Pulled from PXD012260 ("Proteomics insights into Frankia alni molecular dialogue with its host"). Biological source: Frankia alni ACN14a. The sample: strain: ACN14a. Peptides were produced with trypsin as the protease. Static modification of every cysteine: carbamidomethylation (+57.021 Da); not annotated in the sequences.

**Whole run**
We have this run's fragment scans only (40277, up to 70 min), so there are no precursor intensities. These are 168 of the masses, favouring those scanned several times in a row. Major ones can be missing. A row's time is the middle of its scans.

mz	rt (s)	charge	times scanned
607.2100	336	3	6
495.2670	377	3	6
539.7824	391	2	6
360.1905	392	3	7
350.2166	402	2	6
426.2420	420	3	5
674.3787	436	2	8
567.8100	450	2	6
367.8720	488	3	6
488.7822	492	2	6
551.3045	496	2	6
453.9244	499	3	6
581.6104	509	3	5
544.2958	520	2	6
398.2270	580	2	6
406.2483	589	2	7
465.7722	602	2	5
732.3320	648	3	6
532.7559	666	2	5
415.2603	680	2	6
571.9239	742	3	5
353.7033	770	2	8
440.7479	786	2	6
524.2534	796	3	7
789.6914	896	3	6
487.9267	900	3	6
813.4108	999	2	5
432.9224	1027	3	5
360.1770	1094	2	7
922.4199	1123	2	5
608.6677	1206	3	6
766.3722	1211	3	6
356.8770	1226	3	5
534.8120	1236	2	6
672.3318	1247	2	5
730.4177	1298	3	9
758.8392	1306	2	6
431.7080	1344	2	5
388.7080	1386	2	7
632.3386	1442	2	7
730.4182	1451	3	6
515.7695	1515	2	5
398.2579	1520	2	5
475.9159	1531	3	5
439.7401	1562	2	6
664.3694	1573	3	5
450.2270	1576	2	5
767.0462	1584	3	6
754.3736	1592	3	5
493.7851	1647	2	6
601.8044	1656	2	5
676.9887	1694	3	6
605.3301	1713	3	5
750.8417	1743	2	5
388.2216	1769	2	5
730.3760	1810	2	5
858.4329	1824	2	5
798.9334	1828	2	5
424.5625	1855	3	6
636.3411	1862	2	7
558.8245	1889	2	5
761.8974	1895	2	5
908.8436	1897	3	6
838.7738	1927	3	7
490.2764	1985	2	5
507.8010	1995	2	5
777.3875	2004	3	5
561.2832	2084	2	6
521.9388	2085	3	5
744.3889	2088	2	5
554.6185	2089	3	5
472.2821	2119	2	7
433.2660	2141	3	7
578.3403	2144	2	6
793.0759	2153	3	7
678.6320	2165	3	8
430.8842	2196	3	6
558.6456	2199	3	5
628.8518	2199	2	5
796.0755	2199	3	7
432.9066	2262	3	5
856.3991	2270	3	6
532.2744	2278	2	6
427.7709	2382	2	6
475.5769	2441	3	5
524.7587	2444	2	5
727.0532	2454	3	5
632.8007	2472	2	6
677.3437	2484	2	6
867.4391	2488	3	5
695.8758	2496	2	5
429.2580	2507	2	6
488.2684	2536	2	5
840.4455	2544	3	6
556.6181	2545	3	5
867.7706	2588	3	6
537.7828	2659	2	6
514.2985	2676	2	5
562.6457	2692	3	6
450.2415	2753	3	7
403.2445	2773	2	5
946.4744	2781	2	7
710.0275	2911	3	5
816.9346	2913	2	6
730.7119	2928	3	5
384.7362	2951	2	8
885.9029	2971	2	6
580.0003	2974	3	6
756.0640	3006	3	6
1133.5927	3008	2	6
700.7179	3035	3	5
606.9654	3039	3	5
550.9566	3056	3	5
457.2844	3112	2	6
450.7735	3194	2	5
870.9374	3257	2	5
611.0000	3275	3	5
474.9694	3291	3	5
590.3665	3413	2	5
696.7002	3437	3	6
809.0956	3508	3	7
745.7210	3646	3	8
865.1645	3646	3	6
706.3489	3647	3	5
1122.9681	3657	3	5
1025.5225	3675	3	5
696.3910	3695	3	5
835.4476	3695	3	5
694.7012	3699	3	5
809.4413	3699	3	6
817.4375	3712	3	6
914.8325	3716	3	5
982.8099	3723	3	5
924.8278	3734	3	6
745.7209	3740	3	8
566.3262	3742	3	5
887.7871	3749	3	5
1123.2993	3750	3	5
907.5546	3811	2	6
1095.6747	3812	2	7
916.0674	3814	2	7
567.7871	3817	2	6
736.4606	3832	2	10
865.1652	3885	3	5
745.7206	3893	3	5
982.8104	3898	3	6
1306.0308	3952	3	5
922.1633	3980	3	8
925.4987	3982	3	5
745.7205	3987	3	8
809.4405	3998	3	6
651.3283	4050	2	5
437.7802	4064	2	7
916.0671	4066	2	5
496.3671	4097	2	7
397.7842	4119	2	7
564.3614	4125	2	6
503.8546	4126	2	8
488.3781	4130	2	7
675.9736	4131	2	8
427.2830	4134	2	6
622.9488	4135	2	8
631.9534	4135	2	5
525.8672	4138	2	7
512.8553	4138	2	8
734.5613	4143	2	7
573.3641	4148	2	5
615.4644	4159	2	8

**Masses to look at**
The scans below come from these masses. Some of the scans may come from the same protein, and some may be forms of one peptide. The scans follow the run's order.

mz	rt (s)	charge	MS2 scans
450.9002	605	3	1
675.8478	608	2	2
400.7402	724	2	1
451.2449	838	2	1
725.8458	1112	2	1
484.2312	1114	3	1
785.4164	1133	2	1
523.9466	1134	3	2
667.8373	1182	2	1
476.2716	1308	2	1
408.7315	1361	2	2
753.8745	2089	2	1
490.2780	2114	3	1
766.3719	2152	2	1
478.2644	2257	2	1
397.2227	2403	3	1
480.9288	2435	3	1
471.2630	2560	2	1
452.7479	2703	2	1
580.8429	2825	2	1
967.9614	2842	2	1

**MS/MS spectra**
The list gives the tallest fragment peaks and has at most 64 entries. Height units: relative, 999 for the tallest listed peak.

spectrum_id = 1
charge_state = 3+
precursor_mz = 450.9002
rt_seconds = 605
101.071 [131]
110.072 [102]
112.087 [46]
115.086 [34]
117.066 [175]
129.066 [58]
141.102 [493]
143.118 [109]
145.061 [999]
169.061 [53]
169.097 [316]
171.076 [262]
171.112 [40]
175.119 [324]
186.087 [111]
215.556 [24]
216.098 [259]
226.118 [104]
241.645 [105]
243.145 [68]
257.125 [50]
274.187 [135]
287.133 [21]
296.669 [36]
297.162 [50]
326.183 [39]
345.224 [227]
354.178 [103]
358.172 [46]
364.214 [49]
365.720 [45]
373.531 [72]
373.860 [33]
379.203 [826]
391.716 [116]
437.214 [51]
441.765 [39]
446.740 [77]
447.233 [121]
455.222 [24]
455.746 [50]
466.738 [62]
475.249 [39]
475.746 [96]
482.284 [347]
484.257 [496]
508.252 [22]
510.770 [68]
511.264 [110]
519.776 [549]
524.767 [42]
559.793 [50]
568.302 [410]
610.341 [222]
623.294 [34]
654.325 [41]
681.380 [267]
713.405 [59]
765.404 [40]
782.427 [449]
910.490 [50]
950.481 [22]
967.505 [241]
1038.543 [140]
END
Identified fragments:
m/z 175.12: y1 +R
m/z 274.19: y2 +V
m/z 345.22: y3 +A
m/z 482.28: y4 +H
m/z 241.65: y4^2
m/z 610.34: y5 +Q
m/z 681.38: y6 +A
m/z 782.43: y7 +T
m/z 391.72: y7^2
m/z 910.49: y8 +Q
m/z 455.75: y8^2
m/z 967.51: y9 +G
m/z 484.26: y9^2
m/z 1038.54: y10 +A
m/z 519.78: y10^2
m/z 568.30: y11^2 +P
m/z 379.20: y11^3
m/z 145.06: b2 +SG
m/z 216.10: b3 +A
m/z 297.16: y5-NH3^2
m/z 765.40: y7-NH3
m/z 446.74: y8-H2O^2
m/z 447.23: y8-NH3^2
m/z 950.48: y9-NH3
m/z 475.25: y9-H2O^2
m/z 475.75: y9-NH3^2
m/z 510.77: y10-H2O^2
m/z 511.26: y10-NH3^2
m/z 559.79: y11-NH3^2
m/z 117.07: a2
m/z 129.07: internal-GA
m/z 141.10: internal-AP-CO
m/z 143.12: internal-AV-CO
m/z 169.10: internal-AP
m/z 171.11: internal-AV
m/z 186.09: internal-GQ
m/z 226.12: internal-GAP
m/z 257.13: internal-AGQ
m/z 287.13: internal-GQT
m/z 354.18: internal-PAGQ
m/z 358.17: internal-AGQT
m/z 455.22: internal-PAGQT
m/z 101.07: Imm-Q
m/z 110.07: Imm-H
m/z 112.09: Imm-R-NH3
Candidate: SGAPAGQTAQHAVR
Confidence: secure, 99%

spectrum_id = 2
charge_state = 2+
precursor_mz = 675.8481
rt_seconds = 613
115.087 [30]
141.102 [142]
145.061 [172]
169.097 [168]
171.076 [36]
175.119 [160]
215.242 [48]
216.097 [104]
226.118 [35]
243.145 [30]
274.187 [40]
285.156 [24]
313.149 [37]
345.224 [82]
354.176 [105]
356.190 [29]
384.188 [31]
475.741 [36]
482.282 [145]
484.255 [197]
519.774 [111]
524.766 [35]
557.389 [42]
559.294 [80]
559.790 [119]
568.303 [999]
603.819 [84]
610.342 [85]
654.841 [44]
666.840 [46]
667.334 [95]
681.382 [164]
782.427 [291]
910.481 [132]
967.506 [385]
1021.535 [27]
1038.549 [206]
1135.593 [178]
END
The same neutral mass as scan 1, at another charge and at about the same time. Shared peaks include that scan's y6, y7, y8, y9, y9^2, y10, y10^2 and y11^2.
Identified fragments:
m/z 175.12: y1 +R
m/z 274.19: y2 +V
m/z 345.22: y3 +A
m/z 482.28: y4 +H
m/z 610.34: y5 +Q
m/z 681.38: y6 +A
m/z 782.43: y7 +T
m/z 910.48: y8 +Q
m/z 967.51: y9 +G
m/z 484.26: y9^2
m/z 1038.55: y10 +A
m/z 519.77: y10^2
m/z 1135.59: y11 +P
m/z 568.30: y11^2
m/z 603.82: y12^2 +A
m/z 145.06: b2 +SG
m/z 216.10: b3 +A
m/z 313.15: b4 +P
m/z 384.19: b5 +A
m/z 475.74: y9-NH3^2
m/z 559.29: y11-H2O^2
m/z 559.79: y11-NH3^2
m/z 285.16: a4
m/z 356.19: a5
m/z 666.84: precursor-H2O^2
m/z 667.33: precursor-NH3^2
m/z 141.10: internal-AP-CO
m/z 169.10: internal-AP
m/z 226.12: internal-GAP
m/z 354.18: internal-PAGQ
Candidate: SGAPAGQTAQHAVR
Confidence: secure, 99%

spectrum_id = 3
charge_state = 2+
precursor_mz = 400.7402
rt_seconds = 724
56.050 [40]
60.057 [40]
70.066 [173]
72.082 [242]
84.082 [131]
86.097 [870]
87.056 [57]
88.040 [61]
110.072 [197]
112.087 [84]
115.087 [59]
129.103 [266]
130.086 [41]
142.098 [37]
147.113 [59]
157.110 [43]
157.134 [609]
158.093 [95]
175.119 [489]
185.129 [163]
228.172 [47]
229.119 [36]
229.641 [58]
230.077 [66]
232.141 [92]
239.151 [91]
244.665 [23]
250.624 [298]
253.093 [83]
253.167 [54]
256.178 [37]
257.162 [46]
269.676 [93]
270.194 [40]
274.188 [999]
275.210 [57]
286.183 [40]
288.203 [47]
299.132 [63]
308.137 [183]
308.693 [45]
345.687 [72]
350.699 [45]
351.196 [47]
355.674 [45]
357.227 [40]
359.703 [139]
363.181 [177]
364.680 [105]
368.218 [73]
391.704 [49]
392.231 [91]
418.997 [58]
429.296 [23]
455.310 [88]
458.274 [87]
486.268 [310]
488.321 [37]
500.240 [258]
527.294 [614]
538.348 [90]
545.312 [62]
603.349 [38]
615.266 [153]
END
Identified fragments: none
Candidate: no reliable match

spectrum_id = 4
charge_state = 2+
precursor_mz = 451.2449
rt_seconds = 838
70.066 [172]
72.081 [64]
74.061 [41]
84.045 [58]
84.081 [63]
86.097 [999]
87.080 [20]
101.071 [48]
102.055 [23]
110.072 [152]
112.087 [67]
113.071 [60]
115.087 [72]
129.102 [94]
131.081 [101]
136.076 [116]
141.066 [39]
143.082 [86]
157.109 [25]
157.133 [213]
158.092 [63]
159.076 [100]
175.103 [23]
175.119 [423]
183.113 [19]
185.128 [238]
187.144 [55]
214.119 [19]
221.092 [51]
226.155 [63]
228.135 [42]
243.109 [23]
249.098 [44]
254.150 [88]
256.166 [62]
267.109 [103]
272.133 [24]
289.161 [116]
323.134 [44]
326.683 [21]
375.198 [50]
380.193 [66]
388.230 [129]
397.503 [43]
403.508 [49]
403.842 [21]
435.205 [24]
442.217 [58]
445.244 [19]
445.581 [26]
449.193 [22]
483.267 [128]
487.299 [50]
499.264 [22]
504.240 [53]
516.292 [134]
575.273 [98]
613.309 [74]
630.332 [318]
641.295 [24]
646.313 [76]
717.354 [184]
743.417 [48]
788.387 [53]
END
Identified fragments:
m/z 175.12: y1 +R
m/z 289.16: y2 +N
m/z 388.23: y3 +V
m/z 516.29: y4 +Q
m/z 630.33: y5 +N
m/z 743.42: y6 +L
m/z 159.08: b2 +GT
m/z 157.11: y1-H2O
m/z 158.09: y1-NH3
m/z 272.13: y2-NH3
m/z 499.26: y4-NH3
m/z 613.31: y5-NH3
m/z 141.07: b2-H2O
m/z 254.15: b3-H2O
m/z 131.08: a2
m/z 214.12: internal-VN
m/z 228.14: internal-LN
m/z 243.11: internal-NQ
m/z 72.08: Imm-V
m/z 74.06: Imm-T
m/z 84.05: Imm-Q-NH3
m/z 86.10: Imm-L/I
m/z 101.07: Imm-Q
m/z 112.09: Imm-R-NH3
Candidate: GTLNQVNR
Confidence: secure, 99%
Probable co-eluting peptide: IAAAAEAER, charge 2, m/z 451.24; its peaks: b2 185.13, b3 256.17, y3 375.20, y4 504.24, y6 646.31, y7 717.35, y8 788.39

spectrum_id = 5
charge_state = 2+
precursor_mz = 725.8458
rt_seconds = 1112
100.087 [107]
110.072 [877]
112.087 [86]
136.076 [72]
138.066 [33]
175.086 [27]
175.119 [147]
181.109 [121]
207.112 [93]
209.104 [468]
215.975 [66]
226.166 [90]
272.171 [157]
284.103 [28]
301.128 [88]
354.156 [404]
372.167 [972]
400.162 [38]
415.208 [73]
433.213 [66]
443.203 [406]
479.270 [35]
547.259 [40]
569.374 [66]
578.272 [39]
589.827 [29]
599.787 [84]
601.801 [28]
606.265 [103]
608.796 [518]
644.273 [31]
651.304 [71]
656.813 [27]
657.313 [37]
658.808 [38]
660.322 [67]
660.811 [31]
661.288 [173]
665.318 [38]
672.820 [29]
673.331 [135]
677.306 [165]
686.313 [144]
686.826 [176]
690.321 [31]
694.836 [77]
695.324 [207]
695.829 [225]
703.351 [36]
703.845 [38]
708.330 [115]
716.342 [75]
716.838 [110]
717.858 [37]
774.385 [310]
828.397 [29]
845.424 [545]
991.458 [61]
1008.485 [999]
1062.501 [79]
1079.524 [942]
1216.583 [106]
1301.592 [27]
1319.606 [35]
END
Identified fragments:
m/z 175.12: y1 +R
m/z 433.21: y4 +GSN
m/z 547.26: y5 +N
m/z 774.39: y7 +LN
m/z 845.42: y8 +A
m/z 1008.49: y9 +Y
m/z 1079.52: y10 +A
m/z 1216.58: y11 +H
m/z 608.80: y11^2
m/z 690.32: y12^2 +Y
m/z 372.17: b3 +AYH
m/z 443.20: b4 +A
m/z 606.27: b5 +Y
m/z 677.31: b6 +A
m/z 415.21: y4-H2O
m/z 644.27: y6-NH3
m/z 828.40: y8-NH3
m/z 991.46: y9-NH3
m/z 1062.50: y10-NH3
m/z 599.79: y11-H2O^2
m/z 354.16: b3-H2O
m/z 207.11: a2
m/z 578.27: a5
m/z 716.84: precursor-H2O^2
m/z 181.11: internal-HA-CO
m/z 209.10: internal-HA
m/z 301.13: internal-YH
m/z 110.07: Imm-H
m/z 112.09: Imm-R-NH3
m/z 136.08: Imm-Y
Candidate: AYHAYALNNGSNR
Confidence: secure, 99%

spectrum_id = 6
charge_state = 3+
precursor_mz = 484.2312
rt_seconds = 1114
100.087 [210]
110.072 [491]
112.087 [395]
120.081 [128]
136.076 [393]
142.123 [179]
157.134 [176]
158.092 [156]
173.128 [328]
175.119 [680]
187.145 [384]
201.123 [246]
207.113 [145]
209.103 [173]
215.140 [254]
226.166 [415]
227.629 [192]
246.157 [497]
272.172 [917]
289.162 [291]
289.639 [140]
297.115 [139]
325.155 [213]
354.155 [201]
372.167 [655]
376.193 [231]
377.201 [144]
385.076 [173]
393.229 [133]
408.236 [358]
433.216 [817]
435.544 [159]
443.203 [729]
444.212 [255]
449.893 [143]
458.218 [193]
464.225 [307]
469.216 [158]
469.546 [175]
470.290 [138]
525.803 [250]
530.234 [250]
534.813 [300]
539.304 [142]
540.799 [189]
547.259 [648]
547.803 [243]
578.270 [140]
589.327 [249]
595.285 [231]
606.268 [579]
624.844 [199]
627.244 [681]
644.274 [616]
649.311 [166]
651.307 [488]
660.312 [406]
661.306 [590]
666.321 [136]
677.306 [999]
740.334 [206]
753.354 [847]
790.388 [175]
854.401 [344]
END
The same neutral mass as scan 5, at another charge and at about the same time. Shared peaks include scan 5's b3, b4, b5, b6, y1, y4 and y5.
Identified fragments:
m/z 175.12: y1 +R
m/z 289.16: y2 +N
m/z 376.19: y3 +S
m/z 433.22: y4 +G
m/z 547.26: y5 +N
m/z 661.31: y6 +N
m/z 372.17: b3 +AYH
m/z 443.20: b4 +A
m/z 606.27: b5 +Y
m/z 677.31: b6 +A
m/z 790.39: b7 +L
m/z 158.09: y1-NH3
m/z 530.23: y5-NH3
m/z 644.27: y6-NH3
m/z 354.16: b3-H2O
m/z 207.11: a2
m/z 578.27: a5
m/z 649.31: a6
m/z 209.10: internal-HA
m/z 110.07: Imm-H
m/z 112.09: Imm-R-NH3
m/z 136.08: Imm-Y
Candidate: AYHAYALNNGSNR
Confidence: secure, 99%

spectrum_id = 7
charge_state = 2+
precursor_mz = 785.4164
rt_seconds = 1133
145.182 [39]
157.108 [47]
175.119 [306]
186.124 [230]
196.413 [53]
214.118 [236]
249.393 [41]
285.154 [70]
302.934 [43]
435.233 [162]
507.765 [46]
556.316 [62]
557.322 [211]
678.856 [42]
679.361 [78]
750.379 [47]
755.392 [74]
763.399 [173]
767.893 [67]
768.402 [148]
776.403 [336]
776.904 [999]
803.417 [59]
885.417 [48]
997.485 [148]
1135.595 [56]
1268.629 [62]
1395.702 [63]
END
Identified fragments:
m/z 175.12: y1 +R
m/z 435.23: y3 +PY
m/z 507.77: y9^2
m/z 678.86: y13^2
m/z 214.12: b2 +NV
m/z 285.15: b3 +A
m/z 556.32: b6 +ASL
m/z 750.38: b8 +GH
m/z 1135.60: b12
m/z 1395.70: b14 +PY
m/z 157.11: y1-H2O
m/z 803.42: y7-NH3
m/z 997.49: y9-NH3
m/z 1268.63: y12-NH3
m/z 186.12: a2
m/z 776.40: precursor-H2O^2
m/z 776.90: precursor-NH3^2
Candidate: NVAASLGHGTARPYR
Confidence: probable, 90%

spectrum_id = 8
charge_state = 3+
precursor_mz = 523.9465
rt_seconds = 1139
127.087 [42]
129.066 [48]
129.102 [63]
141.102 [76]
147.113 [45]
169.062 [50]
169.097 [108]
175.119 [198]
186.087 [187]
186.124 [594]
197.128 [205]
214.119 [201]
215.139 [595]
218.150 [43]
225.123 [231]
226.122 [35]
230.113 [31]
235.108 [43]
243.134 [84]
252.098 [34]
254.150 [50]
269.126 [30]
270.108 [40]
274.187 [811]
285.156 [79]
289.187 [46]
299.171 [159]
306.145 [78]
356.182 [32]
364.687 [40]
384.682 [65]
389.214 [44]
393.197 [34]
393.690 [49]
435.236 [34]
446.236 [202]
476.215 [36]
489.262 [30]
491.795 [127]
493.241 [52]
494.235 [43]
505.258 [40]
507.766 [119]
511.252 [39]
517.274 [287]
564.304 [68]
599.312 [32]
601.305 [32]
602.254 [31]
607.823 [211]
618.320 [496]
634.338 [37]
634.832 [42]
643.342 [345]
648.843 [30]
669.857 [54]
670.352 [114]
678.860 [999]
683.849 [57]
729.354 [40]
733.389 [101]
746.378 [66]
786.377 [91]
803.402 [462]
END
Same neutral mass as scan 7, in a different charge state and at about the same time. Shared peaks include that scan's b2, b3, y1, y3, y9^2 and y13^2.
Identified fragments:
m/z 175.12: y1 +R
m/z 435.24: y3 +PY
m/z 507.77: y9^2
m/z 564.30: y10^2 +L
m/z 607.82: y11^2 +S
m/z 643.34: y12^2 +A
m/z 678.86: y13^2 +A
m/z 214.12: b2 +NV
m/z 285.16: b3 +A
m/z 599.31: y11-NH3^2
m/z 634.34: y12-H2O^2
m/z 634.83: y12-NH3^2
m/z 669.86: y13-H2O^2
m/z 670.35: y13-NH3^2
m/z 186.12: a2
m/z 230.11: internal-AAS
Candidate: NVAASLGHGTARPYR
Confidence: secure, 99%
Probable co-eluting peptide: ELGQTAGDVR, charge 2, m/z 523.27; its peaks: b2 243.13, y2 274.19, y3 389.21, y4 446.24, y5 517.27, y6 618.32, y7 746.38, y8 803.40

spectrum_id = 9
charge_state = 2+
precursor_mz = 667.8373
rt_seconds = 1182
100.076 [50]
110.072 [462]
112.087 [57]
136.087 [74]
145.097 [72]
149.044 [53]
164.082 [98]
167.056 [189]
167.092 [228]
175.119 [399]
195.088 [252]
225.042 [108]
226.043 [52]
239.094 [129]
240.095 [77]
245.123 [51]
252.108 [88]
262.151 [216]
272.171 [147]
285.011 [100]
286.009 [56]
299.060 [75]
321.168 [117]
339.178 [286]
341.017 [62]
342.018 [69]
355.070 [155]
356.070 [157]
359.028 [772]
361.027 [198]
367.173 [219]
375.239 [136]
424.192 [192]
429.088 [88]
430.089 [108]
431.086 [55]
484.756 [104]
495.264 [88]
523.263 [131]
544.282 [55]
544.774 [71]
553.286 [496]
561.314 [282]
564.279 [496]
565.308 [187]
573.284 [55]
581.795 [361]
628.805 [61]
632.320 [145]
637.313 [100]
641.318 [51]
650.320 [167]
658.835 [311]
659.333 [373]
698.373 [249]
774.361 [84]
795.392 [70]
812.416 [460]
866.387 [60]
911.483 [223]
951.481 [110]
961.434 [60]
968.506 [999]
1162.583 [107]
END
Identified fragments:
m/z 175.12: y1 +R
m/z 262.15: y2 +S
m/z 375.24: y3 +L
m/z 561.31: y4 +W
m/z 698.37: y5 +H
m/z 812.42: y6 +N
m/z 911.48: y7 +V
m/z 968.51: y8 +G
m/z 484.76: y8^2
m/z 553.29: y9^2 +H
m/z 1162.58: y10 +G
m/z 581.80: y10^2
m/z 632.32: y11^2 +T
m/z 367.17: b4
m/z 424.19: b5 +G
m/z 523.26: b6 +V
m/z 774.36: b8 +NH
m/z 245.12: y2-NH3
m/z 544.28: y4-NH3
m/z 795.39: y6-NH3
m/z 951.48: y8-NH3
m/z 544.77: y9-NH3^2
m/z 573.28: y10-NH3^2
m/z 145.10: a2
m/z 339.18: a4
m/z 495.26: a6
m/z 658.84: precursor-H2O^2
m/z 167.09: internal-GH-CO
m/z 195.09: internal-GH
m/z 252.11: internal-NH
m/z 110.07: Imm-H
m/z 112.09: Imm-R-NH3
m/z 659.33: precursor-H2O^2 iso1
Candidate: ATGHGVNHWLSR
Confidence: secure, 99%

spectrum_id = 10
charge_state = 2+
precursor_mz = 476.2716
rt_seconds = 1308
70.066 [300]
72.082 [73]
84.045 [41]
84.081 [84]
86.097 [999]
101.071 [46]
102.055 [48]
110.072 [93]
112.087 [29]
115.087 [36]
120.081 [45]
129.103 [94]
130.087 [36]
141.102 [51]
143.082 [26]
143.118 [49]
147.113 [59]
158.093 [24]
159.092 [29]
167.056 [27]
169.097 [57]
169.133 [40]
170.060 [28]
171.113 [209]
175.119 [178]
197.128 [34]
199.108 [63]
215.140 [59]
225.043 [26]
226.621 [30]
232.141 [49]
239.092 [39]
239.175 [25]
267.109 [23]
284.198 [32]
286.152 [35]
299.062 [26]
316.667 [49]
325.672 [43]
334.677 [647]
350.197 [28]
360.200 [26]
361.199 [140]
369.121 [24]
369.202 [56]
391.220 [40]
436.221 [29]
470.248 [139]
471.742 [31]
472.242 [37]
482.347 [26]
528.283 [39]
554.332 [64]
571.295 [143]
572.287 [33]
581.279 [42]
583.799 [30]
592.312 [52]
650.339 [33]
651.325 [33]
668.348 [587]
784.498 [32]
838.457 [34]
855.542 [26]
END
Identified fragments:
m/z 175.12: y1 +R
m/z 232.14: y2 +G
m/z 369.20: y3 +H
m/z 470.25: y4 +T
m/z 571.30: y5 +T
m/z 286.15: y5^2
m/z 668.35: y6 +P
m/z 334.68: y6^2
m/z 391.22: y7^2 +L
m/z 838.46: y8 +G
m/z 171.11: b2 +LG
m/z 284.20: b3 +L
m/z 158.09: y1-NH3
m/z 226.62: y4-H2O^2
m/z 650.34: y6-H2O
m/z 651.33: y6-NH3
m/z 325.67: y6-H2O^2
m/z 143.12: a2
m/z 199.11: internal-PT
m/z 70.07: Imm-P
m/z 86.10: Imm-L/I
m/z 110.07: Imm-H
m/z 112.09: Imm-R-NH3
Candidate: LGLPTTHGR
Confidence: secure, 99%

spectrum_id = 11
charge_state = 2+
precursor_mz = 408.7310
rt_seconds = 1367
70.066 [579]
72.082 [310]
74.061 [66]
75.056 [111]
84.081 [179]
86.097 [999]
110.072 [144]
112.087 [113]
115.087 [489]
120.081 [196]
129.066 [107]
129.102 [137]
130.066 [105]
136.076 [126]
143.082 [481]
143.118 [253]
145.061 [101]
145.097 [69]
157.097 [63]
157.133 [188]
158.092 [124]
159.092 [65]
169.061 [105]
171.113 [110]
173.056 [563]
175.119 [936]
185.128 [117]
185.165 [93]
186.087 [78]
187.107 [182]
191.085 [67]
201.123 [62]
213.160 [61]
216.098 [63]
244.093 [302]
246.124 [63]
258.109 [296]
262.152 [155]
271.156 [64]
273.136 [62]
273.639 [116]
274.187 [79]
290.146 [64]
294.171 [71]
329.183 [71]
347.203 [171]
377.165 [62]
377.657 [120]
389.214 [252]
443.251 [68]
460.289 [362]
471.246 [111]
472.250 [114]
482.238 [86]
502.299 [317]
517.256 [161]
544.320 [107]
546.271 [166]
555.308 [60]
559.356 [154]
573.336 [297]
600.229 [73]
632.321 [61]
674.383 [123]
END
Identified fragments:
m/z 175.12: y1 +R
m/z 347.20: y3 +TA
m/z 460.29: y4 +L
m/z 559.36: y5 +V
m/z 674.38: y6 +D
m/z 143.08: b2 +AA
m/z 258.11: b3 +D
m/z 158.09: y1-NH3
m/z 329.18: y6-NH3^2
m/z 115.09: a2
m/z 72.08: Imm-V
m/z 74.06: Imm-T
m/z 86.10: Imm-L/I
m/z 112.09: Imm-R-NH3
Candidate: AADVLTAR
Confidence: secure, 99%

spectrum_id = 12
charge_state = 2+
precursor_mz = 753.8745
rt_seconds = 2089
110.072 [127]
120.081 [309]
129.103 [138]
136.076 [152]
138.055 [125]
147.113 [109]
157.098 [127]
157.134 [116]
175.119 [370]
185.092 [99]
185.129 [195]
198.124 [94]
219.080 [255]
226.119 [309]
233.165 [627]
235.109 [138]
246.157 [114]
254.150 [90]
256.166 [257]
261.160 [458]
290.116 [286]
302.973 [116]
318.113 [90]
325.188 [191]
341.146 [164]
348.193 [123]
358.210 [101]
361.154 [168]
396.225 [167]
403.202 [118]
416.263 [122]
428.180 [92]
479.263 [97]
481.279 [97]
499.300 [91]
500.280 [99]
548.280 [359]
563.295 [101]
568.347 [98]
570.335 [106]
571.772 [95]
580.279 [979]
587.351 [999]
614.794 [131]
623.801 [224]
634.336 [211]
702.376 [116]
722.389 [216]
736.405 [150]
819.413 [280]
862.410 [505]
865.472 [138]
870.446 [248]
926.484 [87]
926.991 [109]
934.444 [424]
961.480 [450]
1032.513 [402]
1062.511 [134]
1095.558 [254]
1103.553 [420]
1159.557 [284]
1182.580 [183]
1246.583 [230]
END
Identified fragments:
m/z 175.12: y1 +R
m/z 246.16: y2 +A
m/z 416.26: y4 +GL
m/z 563.30: y5 +M[+15.9949]
m/z 634.34: y6 +A
m/z 819.41: y8 +GQ
m/z 934.44: y9 +D
m/z 1062.51: y10 +Q
m/z 1159.56: y11 +P
m/z 580.28: y11^2
m/z 1246.58: y12 +S
m/z 623.80: y12^2
m/z 261.16: b2 +IF
m/z 348.19: b3 +S
m/z 499.30: y5-CH4SO
m/z 570.34: y6-CH4SO
m/z 870.45: y9-CH4SO
m/z 1095.56: y11-CH4SO
m/z 548.28: y11-CH4SO^2
m/z 571.77: y11-NH3^2
m/z 614.79: y12-H2O^2
m/z 233.17: a2
m/z 341.15: internal-PQD
m/z 428.18: internal-SPQD
m/z 120.08: Imm-F
Candidate: IFSPQDGQAM[+15.9949]GLAR
Confidence: secure, 99%

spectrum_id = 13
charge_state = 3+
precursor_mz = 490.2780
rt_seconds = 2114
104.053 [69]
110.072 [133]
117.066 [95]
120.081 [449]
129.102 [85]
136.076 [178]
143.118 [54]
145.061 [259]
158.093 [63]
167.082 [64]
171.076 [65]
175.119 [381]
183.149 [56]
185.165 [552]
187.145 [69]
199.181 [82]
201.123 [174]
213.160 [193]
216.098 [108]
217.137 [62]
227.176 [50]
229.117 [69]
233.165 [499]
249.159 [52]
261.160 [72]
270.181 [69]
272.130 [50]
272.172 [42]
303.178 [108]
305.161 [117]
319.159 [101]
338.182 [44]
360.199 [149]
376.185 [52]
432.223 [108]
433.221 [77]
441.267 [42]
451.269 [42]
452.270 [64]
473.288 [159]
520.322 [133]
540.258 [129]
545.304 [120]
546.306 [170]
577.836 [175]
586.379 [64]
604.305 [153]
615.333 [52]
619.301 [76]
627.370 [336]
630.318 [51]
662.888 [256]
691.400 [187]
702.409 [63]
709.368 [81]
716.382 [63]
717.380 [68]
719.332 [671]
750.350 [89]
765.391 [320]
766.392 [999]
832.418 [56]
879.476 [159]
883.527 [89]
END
Identified fragments:
m/z 175.12: y1 +R
m/z 360.20: y3 +AN
m/z 473.29: y4 +L
m/z 520.32: y9^2
m/z 577.84: y10^2 +D
m/z 627.37: y11^2 +V
m/z 662.89: y12^2 +A
m/z 691.40: y13^2 +G
m/z 145.06: b2 +SG
m/z 216.10: b3 +A
m/z 158.09: y1-NH3
m/z 117.07: a2
Candidate: SGAVDRPSLLLANR
Confidence: secure, 99%
Probable co-eluting peptide: VLGYIEAGR, charge 2, m/z 489.27; its peaks: b2 213.16, b3 270.18, y3 303.18, y4 432.22, y5 545.30, y7 765.39

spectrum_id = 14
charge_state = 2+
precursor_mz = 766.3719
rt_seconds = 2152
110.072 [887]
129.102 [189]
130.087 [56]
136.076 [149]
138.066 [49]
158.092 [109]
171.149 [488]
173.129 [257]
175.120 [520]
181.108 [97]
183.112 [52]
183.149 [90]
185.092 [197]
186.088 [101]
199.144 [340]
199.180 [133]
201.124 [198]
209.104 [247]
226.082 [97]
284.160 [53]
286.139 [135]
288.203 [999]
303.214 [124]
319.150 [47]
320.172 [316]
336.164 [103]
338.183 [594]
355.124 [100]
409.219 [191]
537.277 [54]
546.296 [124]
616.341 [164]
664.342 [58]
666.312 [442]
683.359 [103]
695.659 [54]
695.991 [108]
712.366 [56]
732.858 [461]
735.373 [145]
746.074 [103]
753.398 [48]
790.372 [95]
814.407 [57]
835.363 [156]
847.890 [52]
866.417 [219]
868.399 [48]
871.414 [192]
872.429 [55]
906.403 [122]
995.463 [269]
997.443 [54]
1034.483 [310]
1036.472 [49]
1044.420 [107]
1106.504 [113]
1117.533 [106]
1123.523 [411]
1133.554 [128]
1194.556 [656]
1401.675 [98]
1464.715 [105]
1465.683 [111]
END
Identified fragments:
m/z 175.12: y1 +R
m/z 288.20: y2 +I
m/z 664.34: y5 +FND
m/z 735.37: y6 +A
m/z 866.42: y7 +M
m/z 995.46: y8 +E
m/z 1123.52: y9 +Q
m/z 1194.56: y10 +A
m/z 201.12: b2 +SL
m/z 338.18: b3 +H
m/z 409.22: b4 +A
m/z 537.28: b5 +Q
m/z 666.31: b6 +E
m/z 868.40: b8 +MA
m/z 158.09: y1-NH3
m/z 1106.50: y9-NH3
m/z 183.11: b2-H2O
m/z 320.17: b3-H2O
m/z 173.13: a2
m/z 181.11: internal-HA-CO
m/z 209.10: internal-HA
m/z 110.07: Imm-H
Candidate: SLHAQEMAFNDIR
Confidence: secure, 99%

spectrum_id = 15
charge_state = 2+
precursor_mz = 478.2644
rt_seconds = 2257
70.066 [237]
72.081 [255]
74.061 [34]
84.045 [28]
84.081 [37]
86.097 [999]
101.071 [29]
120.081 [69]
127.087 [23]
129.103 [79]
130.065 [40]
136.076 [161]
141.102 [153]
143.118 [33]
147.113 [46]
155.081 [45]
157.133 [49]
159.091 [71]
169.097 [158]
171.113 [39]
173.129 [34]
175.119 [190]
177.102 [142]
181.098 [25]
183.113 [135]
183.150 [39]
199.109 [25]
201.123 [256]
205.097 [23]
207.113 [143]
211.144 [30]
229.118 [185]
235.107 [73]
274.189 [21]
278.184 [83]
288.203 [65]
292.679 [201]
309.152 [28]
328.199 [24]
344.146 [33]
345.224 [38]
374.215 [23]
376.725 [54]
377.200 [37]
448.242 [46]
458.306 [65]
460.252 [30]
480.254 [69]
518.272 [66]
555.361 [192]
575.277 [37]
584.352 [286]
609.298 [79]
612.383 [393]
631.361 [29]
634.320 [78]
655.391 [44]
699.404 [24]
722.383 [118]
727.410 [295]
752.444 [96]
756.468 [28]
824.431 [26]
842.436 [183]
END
Identified fragments:
m/z 175.12: y1 +R
m/z 288.20: y2 +L
m/z 458.31: y4 +GL
m/z 555.36: y5 +P
m/z 278.18: y5^2
m/z 612.38: y6 +G
m/z 727.41: y7 +D
m/z 842.44: y8 +D
m/z 229.12: b2 +LD
m/z 344.15: b3 +D
m/z 824.43: y8-H2O
m/z 201.12: a2
m/z 127.09: internal-GP-CO
m/z 143.12: internal-GL-CO
m/z 155.08: internal-GP
m/z 171.11: internal-GL
m/z 70.07: Imm-P
m/z 86.10: Imm-L/I
Candidate: LDDGPGLLR
Confidence: secure, 99%
Probable co-eluting peptide: FRVDLTQDDAVR, charge 3, m/z 478.92; its peaks: y2 274.19, y3 345.22, y4 460.25, b4 518.27, y5 575.28

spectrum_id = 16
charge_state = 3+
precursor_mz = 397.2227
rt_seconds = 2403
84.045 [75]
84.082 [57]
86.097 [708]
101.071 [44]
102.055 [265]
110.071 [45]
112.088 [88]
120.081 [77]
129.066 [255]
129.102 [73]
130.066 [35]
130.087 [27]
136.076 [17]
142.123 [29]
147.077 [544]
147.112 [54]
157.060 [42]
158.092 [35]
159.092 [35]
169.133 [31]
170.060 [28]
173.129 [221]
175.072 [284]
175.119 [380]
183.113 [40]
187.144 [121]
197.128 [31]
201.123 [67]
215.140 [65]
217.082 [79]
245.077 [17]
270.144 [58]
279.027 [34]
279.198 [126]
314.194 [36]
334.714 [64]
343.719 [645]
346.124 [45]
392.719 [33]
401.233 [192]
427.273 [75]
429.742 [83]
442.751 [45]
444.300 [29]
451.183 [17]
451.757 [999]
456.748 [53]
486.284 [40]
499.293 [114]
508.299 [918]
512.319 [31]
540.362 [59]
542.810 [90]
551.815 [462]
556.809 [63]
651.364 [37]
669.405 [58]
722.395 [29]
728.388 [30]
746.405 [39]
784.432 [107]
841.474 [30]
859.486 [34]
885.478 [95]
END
Identified fragments:
m/z 175.12: y1 +R
m/z 444.30: y3 +LR
m/z 279.20: y4^2 +L
m/z 343.72: y5^2 +E
m/z 401.23: y6^2 +D
m/z 451.76: y7^2 +T
m/z 508.30: y8^2 +L
m/z 551.82: y9^2 +S
m/z 175.07: b2 +SS
m/z 158.09: y1-NH3
m/z 314.19: y2-NH3
m/z 427.27: y3-NH3
m/z 540.36: y4-NH3
m/z 669.41: y5-NH3
m/z 334.71: y5-H2O^2
m/z 784.43: y6-NH3
m/z 392.72: y6-NH3^2
m/z 885.48: y7-NH3
m/z 442.75: y7-H2O^2
m/z 499.29: y8-H2O^2
m/z 542.81: y9-H2O^2
m/z 157.06: b2-H2O
m/z 270.14: b3-H2O
m/z 147.08: a2
m/z 173.13: internal-SL-CO
m/z 183.11: internal-SL-H2O
m/z 187.14: internal-LT-CO
m/z 197.13: internal-LT-H2O
m/z 201.12: internal-SL
m/z 215.14: internal-LT
m/z 217.08: internal-TD
m/z 245.08: internal-DE
m/z 346.12: internal-TDE
m/z 512.32: internal-ELLR
m/z 84.05: Imm-E-H2O
m/z 86.10: Imm-L/I
m/z 102.06: Imm-E
m/z 112.09: Imm-R-NH3
Candidate: SSLTDELLRR
Confidence: secure, 99%

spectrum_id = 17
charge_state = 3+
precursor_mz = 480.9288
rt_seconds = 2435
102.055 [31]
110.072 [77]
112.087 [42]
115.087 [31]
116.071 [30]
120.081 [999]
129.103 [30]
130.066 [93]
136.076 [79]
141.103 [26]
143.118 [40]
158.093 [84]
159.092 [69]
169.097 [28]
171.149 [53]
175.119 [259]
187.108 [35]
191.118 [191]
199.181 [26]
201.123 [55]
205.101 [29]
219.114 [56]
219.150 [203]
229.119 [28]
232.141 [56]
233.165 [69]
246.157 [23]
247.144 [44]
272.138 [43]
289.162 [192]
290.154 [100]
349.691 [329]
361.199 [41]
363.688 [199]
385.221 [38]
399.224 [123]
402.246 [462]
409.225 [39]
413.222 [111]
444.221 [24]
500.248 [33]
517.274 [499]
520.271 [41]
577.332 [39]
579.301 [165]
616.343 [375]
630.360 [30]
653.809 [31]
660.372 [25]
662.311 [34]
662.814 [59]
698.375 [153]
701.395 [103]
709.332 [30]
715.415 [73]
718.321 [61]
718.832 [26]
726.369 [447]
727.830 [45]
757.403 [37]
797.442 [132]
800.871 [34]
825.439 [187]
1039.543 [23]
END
Identified fragments:
m/z 175.12: y1 +R
m/z 232.14: y2 +G
m/z 289.16: y3 +G
m/z 402.25: y4 +L
m/z 517.27: y5 +D
m/z 616.34: y6 +V
m/z 715.42: y7 +V
m/z 205.10: b3^2 +HRD
m/z 579.30: b5 +LG
m/z 290.15: b5^2
m/z 726.37: b6 +F
m/z 363.69: b6^2
m/z 825.44: b7 +V
m/z 413.22: b7^2
m/z 1039.54: b9 +VD
m/z 520.27: b9^2
m/z 158.09: y1-NH3
m/z 272.14: y3-NH3
m/z 385.22: y4-NH3
m/z 500.25: y5-NH3
m/z 698.38: a6
m/z 797.44: a7
m/z 201.12: internal-DL-CO
m/z 219.15: internal-FV-CO
m/z 229.12: internal-DL
m/z 247.14: internal-FV
m/z 110.07: Imm-H
m/z 112.09: Imm-R-NH3
m/z 120.08: Imm-F
Candidate: HRDLGFVVDLGGR
Confidence: secure, 99%

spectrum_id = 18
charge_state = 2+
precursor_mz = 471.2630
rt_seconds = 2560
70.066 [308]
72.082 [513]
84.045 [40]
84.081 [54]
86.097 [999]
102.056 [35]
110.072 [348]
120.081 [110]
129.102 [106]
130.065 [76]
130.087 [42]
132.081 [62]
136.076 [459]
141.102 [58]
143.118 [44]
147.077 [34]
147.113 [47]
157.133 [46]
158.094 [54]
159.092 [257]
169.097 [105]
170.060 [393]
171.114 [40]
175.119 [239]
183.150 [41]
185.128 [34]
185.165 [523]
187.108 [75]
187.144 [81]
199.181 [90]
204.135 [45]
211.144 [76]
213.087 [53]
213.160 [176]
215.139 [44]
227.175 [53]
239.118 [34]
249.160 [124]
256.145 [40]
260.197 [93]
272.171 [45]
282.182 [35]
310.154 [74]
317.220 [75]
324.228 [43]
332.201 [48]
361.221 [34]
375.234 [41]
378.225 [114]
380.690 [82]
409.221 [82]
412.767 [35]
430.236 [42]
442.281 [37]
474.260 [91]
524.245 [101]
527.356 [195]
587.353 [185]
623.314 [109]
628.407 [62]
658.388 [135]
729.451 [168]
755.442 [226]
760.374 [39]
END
Identified fragments:
m/z 175.12: y1 +R
m/z 587.35: y5
m/z 658.39: y6 +A
m/z 755.44: y7 +P
m/z 378.23: y7^2
m/z 158.09: y1-NH3
m/z 256.15: a2
m/z 282.18: internal-PAI
m/z 70.07: Imm-P
m/z 72.08: Imm-V
m/z 84.05: Imm-E-H2O
m/z 86.10: Imm-L/I
m/z 102.06: Imm-E
m/z 159.09: Imm-W
Candidate: WPAIVAER
Confidence: secure, 99%
Probable co-eluting peptide: VLTTPLLGK, charge 2, m/z 471.30; its peaks: y1 147.11, y2 204.14, b2 213.16, y3 317.22, y5 527.36, y6 628.41, y7 729.45

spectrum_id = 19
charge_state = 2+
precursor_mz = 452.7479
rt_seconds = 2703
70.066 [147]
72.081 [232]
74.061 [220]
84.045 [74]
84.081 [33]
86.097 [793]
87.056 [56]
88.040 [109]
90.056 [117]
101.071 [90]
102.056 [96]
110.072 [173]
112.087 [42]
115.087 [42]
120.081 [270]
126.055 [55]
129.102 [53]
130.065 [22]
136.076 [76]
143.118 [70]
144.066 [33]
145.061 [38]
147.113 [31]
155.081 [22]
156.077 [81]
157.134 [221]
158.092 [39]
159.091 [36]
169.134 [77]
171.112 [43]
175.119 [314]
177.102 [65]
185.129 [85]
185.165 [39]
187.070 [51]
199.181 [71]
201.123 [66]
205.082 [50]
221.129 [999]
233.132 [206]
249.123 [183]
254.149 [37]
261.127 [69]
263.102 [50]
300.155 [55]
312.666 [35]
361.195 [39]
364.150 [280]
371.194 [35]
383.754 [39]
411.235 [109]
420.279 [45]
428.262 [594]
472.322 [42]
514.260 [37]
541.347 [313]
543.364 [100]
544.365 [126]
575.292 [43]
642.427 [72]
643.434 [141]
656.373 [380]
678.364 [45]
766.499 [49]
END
Identified fragments:
m/z 175.12: y1 +R
m/z 428.26: y4 +PGV
m/z 541.35: y5 +I
m/z 656.37: y6 +D
m/z 249.12: b2 +TF
m/z 364.15: b3 +D
m/z 158.09: y1-NH3
m/z 411.24: y4-NH3
m/z 74.06: a1
m/z 221.13: a2
m/z 155.08: internal-PG
m/z 254.15: internal-PGV
m/z 263.10: internal-FD
m/z 70.07: Imm-P
m/z 72.08: Imm-V
m/z 86.10: Imm-L/I
m/z 88.04: Imm-D
m/z 112.09: Imm-R-NH3
m/z 120.08: Imm-F
Candidate: TFDIPGVR
Confidence: secure, 99%

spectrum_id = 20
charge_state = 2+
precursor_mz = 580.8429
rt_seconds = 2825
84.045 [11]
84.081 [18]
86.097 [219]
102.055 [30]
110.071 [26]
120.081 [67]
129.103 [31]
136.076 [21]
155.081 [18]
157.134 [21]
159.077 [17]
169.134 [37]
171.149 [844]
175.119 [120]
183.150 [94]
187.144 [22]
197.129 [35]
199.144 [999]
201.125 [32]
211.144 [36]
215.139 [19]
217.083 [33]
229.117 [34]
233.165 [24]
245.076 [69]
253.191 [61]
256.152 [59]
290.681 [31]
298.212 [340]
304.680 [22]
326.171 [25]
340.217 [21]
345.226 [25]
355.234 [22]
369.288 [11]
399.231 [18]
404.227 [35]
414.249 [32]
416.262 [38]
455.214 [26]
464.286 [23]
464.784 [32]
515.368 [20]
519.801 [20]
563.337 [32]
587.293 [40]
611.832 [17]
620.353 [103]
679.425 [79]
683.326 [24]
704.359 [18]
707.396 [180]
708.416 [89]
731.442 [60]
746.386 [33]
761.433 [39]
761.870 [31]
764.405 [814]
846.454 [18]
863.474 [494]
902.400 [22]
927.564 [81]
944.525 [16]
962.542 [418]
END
Identified fragments:
m/z 175.12: y1 +R
m/z 345.23: y3 +GL
m/z 416.26: y4 +A
m/z 620.35: y6 +GF
m/z 764.41: y8 +GS
m/z 863.47: y9 +V
m/z 962.54: y10 +V
m/z 199.14: b2 +VV
m/z 298.21: b3 +V
m/z 399.23: y4-NH3
m/z 846.45: y9-NH3
m/z 944.53: y10-H2O
m/z 171.15: a2
m/z 355.23: internal-VVVG
m/z 86.10: Imm-L/I
m/z 120.08: Imm-F
Candidate: VVVVGSGFAGLR
Confidence: secure, 99%

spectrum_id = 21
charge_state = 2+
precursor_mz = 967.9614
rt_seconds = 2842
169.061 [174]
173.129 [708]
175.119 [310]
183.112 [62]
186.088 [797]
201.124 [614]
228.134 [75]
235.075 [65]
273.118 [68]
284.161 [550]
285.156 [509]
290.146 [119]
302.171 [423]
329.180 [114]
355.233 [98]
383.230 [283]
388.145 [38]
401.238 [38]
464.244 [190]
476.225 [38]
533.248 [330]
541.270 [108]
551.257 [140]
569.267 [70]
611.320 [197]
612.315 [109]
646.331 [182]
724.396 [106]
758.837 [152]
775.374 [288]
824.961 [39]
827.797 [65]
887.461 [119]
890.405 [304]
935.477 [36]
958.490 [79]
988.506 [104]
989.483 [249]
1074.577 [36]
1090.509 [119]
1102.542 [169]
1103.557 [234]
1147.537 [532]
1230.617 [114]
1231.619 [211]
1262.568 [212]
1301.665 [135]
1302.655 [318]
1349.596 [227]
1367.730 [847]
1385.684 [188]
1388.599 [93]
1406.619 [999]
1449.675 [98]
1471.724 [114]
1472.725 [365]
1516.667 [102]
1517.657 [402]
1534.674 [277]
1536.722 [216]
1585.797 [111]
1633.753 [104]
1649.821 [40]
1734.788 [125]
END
Identified fragments:
m/z 175.12: y1 +R
m/z 290.15: y2 +D
m/z 476.23: y3 +W
m/z 533.25: y4 +G
m/z 646.33: y5 +L
m/z 775.37: y6 +E
m/z 890.41: y7 +D
m/z 1090.51: y9 +TV
m/z 1147.54: y10 +G
m/z 1262.57: y11 +D
m/z 1349.60: y12 +S
m/z 1406.62: y13 +G
m/z 1534.67: y14 +Q
m/z 1633.75: y15 +V
m/z 1734.79: y16 +T
m/z 201.12: b2 +TV
m/z 302.17: b3 +T
m/z 401.24: b4 +V
m/z 273.12: y2-NH3
m/z 1388.60: y13-H2O
m/z 1516.67: y14-H2O
m/z 1517.66: y14-NH3
m/z 758.84: y14-H2O^2
m/z 183.11: b2-H2O
m/z 284.16: b3-H2O
m/z 383.23: b4-H2O
m/z 173.13: a2
m/z 228.13: internal-VQ
m/z 329.18: internal-TVQ
m/z 388.15: internal-QGSD
Candidate: TVTVQGSDGTVDELGWDR
Confidence: secure, 99%
Probable co-eluting peptide: GQVLSM[+15.9949]AQNTYLFSTTR, charge 2, m/z 966.98; its peaks: b2 186.09, b3 285.16, y4 464.24, y5 611.32, y6 724.40, y7 887.46, y8 988.51, y10 1230.62

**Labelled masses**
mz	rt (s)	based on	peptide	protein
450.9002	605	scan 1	SGAPAGQTAQHAVR	FAD-dependent dehydrogenase putative signal peptide (Q0RHT6)
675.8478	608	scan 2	SGAPAGQTAQHAVR	FAD-dependent dehydrogenase putative signal peptide (Q0RHT6)
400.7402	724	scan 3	unlabelled	-
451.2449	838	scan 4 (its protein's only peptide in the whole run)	GTLNQVNR	Uncharacterized protein (Q70YZ9) (rests on one peptide)
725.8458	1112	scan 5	AYHAYALNNGSNR	FAD-dependent dehydrogenase putative signal peptide (Q0RHT6)
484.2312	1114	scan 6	AYHAYALNNGSNR	FAD-dependent dehydrogenase putative signal peptide (Q0RHT6)
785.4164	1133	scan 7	NVAASLGHGTARPYR	FAD-dependent dehydrogenase putative signal peptide (Q0RHT6)
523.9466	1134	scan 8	NVAASLGHGTARPYR	FAD-dependent dehydrogenase putative signal peptide (Q0RHT6)
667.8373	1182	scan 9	ATGHGVNHWLSR	DUF4287 domain-containing protein (Q0RCH7)
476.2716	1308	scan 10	LGLPTTHGR	FAD-dependent dehydrogenase putative signal peptide (Q0RHT6)
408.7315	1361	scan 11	AADVLTAR	FAD-dependent dehydrogenase putative signal peptide (Q0RHT6)
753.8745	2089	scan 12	IFSPQDGQAM[+15.9949]GLAR	mcm
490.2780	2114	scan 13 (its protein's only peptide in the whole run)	SGAVDRPSLLLANR	Carboxyltransferase domain-containing protein (Q0RG40) (rests on one peptide)
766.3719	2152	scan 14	SLHAQEMAFNDIR	mcm
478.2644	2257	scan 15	LDDGPGLLR	DUF4287 domain-containing protein (Q0RCH7)
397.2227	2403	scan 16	SSLTDELLRR	mcm
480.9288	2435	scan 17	HRDLGFVVDLGGR	FAD-dependent dehydrogenase putative signal peptide (Q0RHT6)
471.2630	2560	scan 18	WPAIVAER	mcm
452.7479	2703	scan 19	TFDIPGVR	FAD-dependent dehydrogenase putative signal peptide (Q0RHT6)
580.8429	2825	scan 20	VVVVGSGFAGLR	FAD-dependent dehydrogenase putative signal peptide (Q0RHT6)
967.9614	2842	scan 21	TVTVQGSDGTVDELGWDR	FAD-dependent dehydrogenase putative signal peptide (Q0RHT6)

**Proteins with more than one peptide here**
- Scans 1, 2, 5, 6, 7, 8, 10, 11, 17, 19, 20 and 21: 9 peptides of FAD-dependent dehydrogenase putative signal peptide (FRAAL4295, Q0RHT6). These scans cover residues 25-36, 107-124, 135-142, 241-248, 300-308, 338-351, 359-386 and 408-420 of its 492 residues.
- Scans 9 and 15: 2 peptides of DUF4287 domain-containing protein (FRAAL6224, Q0RCH7). These scans cover residues 20-40 of its 75 residues.
- Scans 12, 14, 16 and 18: 4 peptides of Fused isobutyryl-CoA mutase (mcm, Q0RDH2). These scans cover residues 173-186, 260-269, 556-563 and 910-922 of its 1141 residues.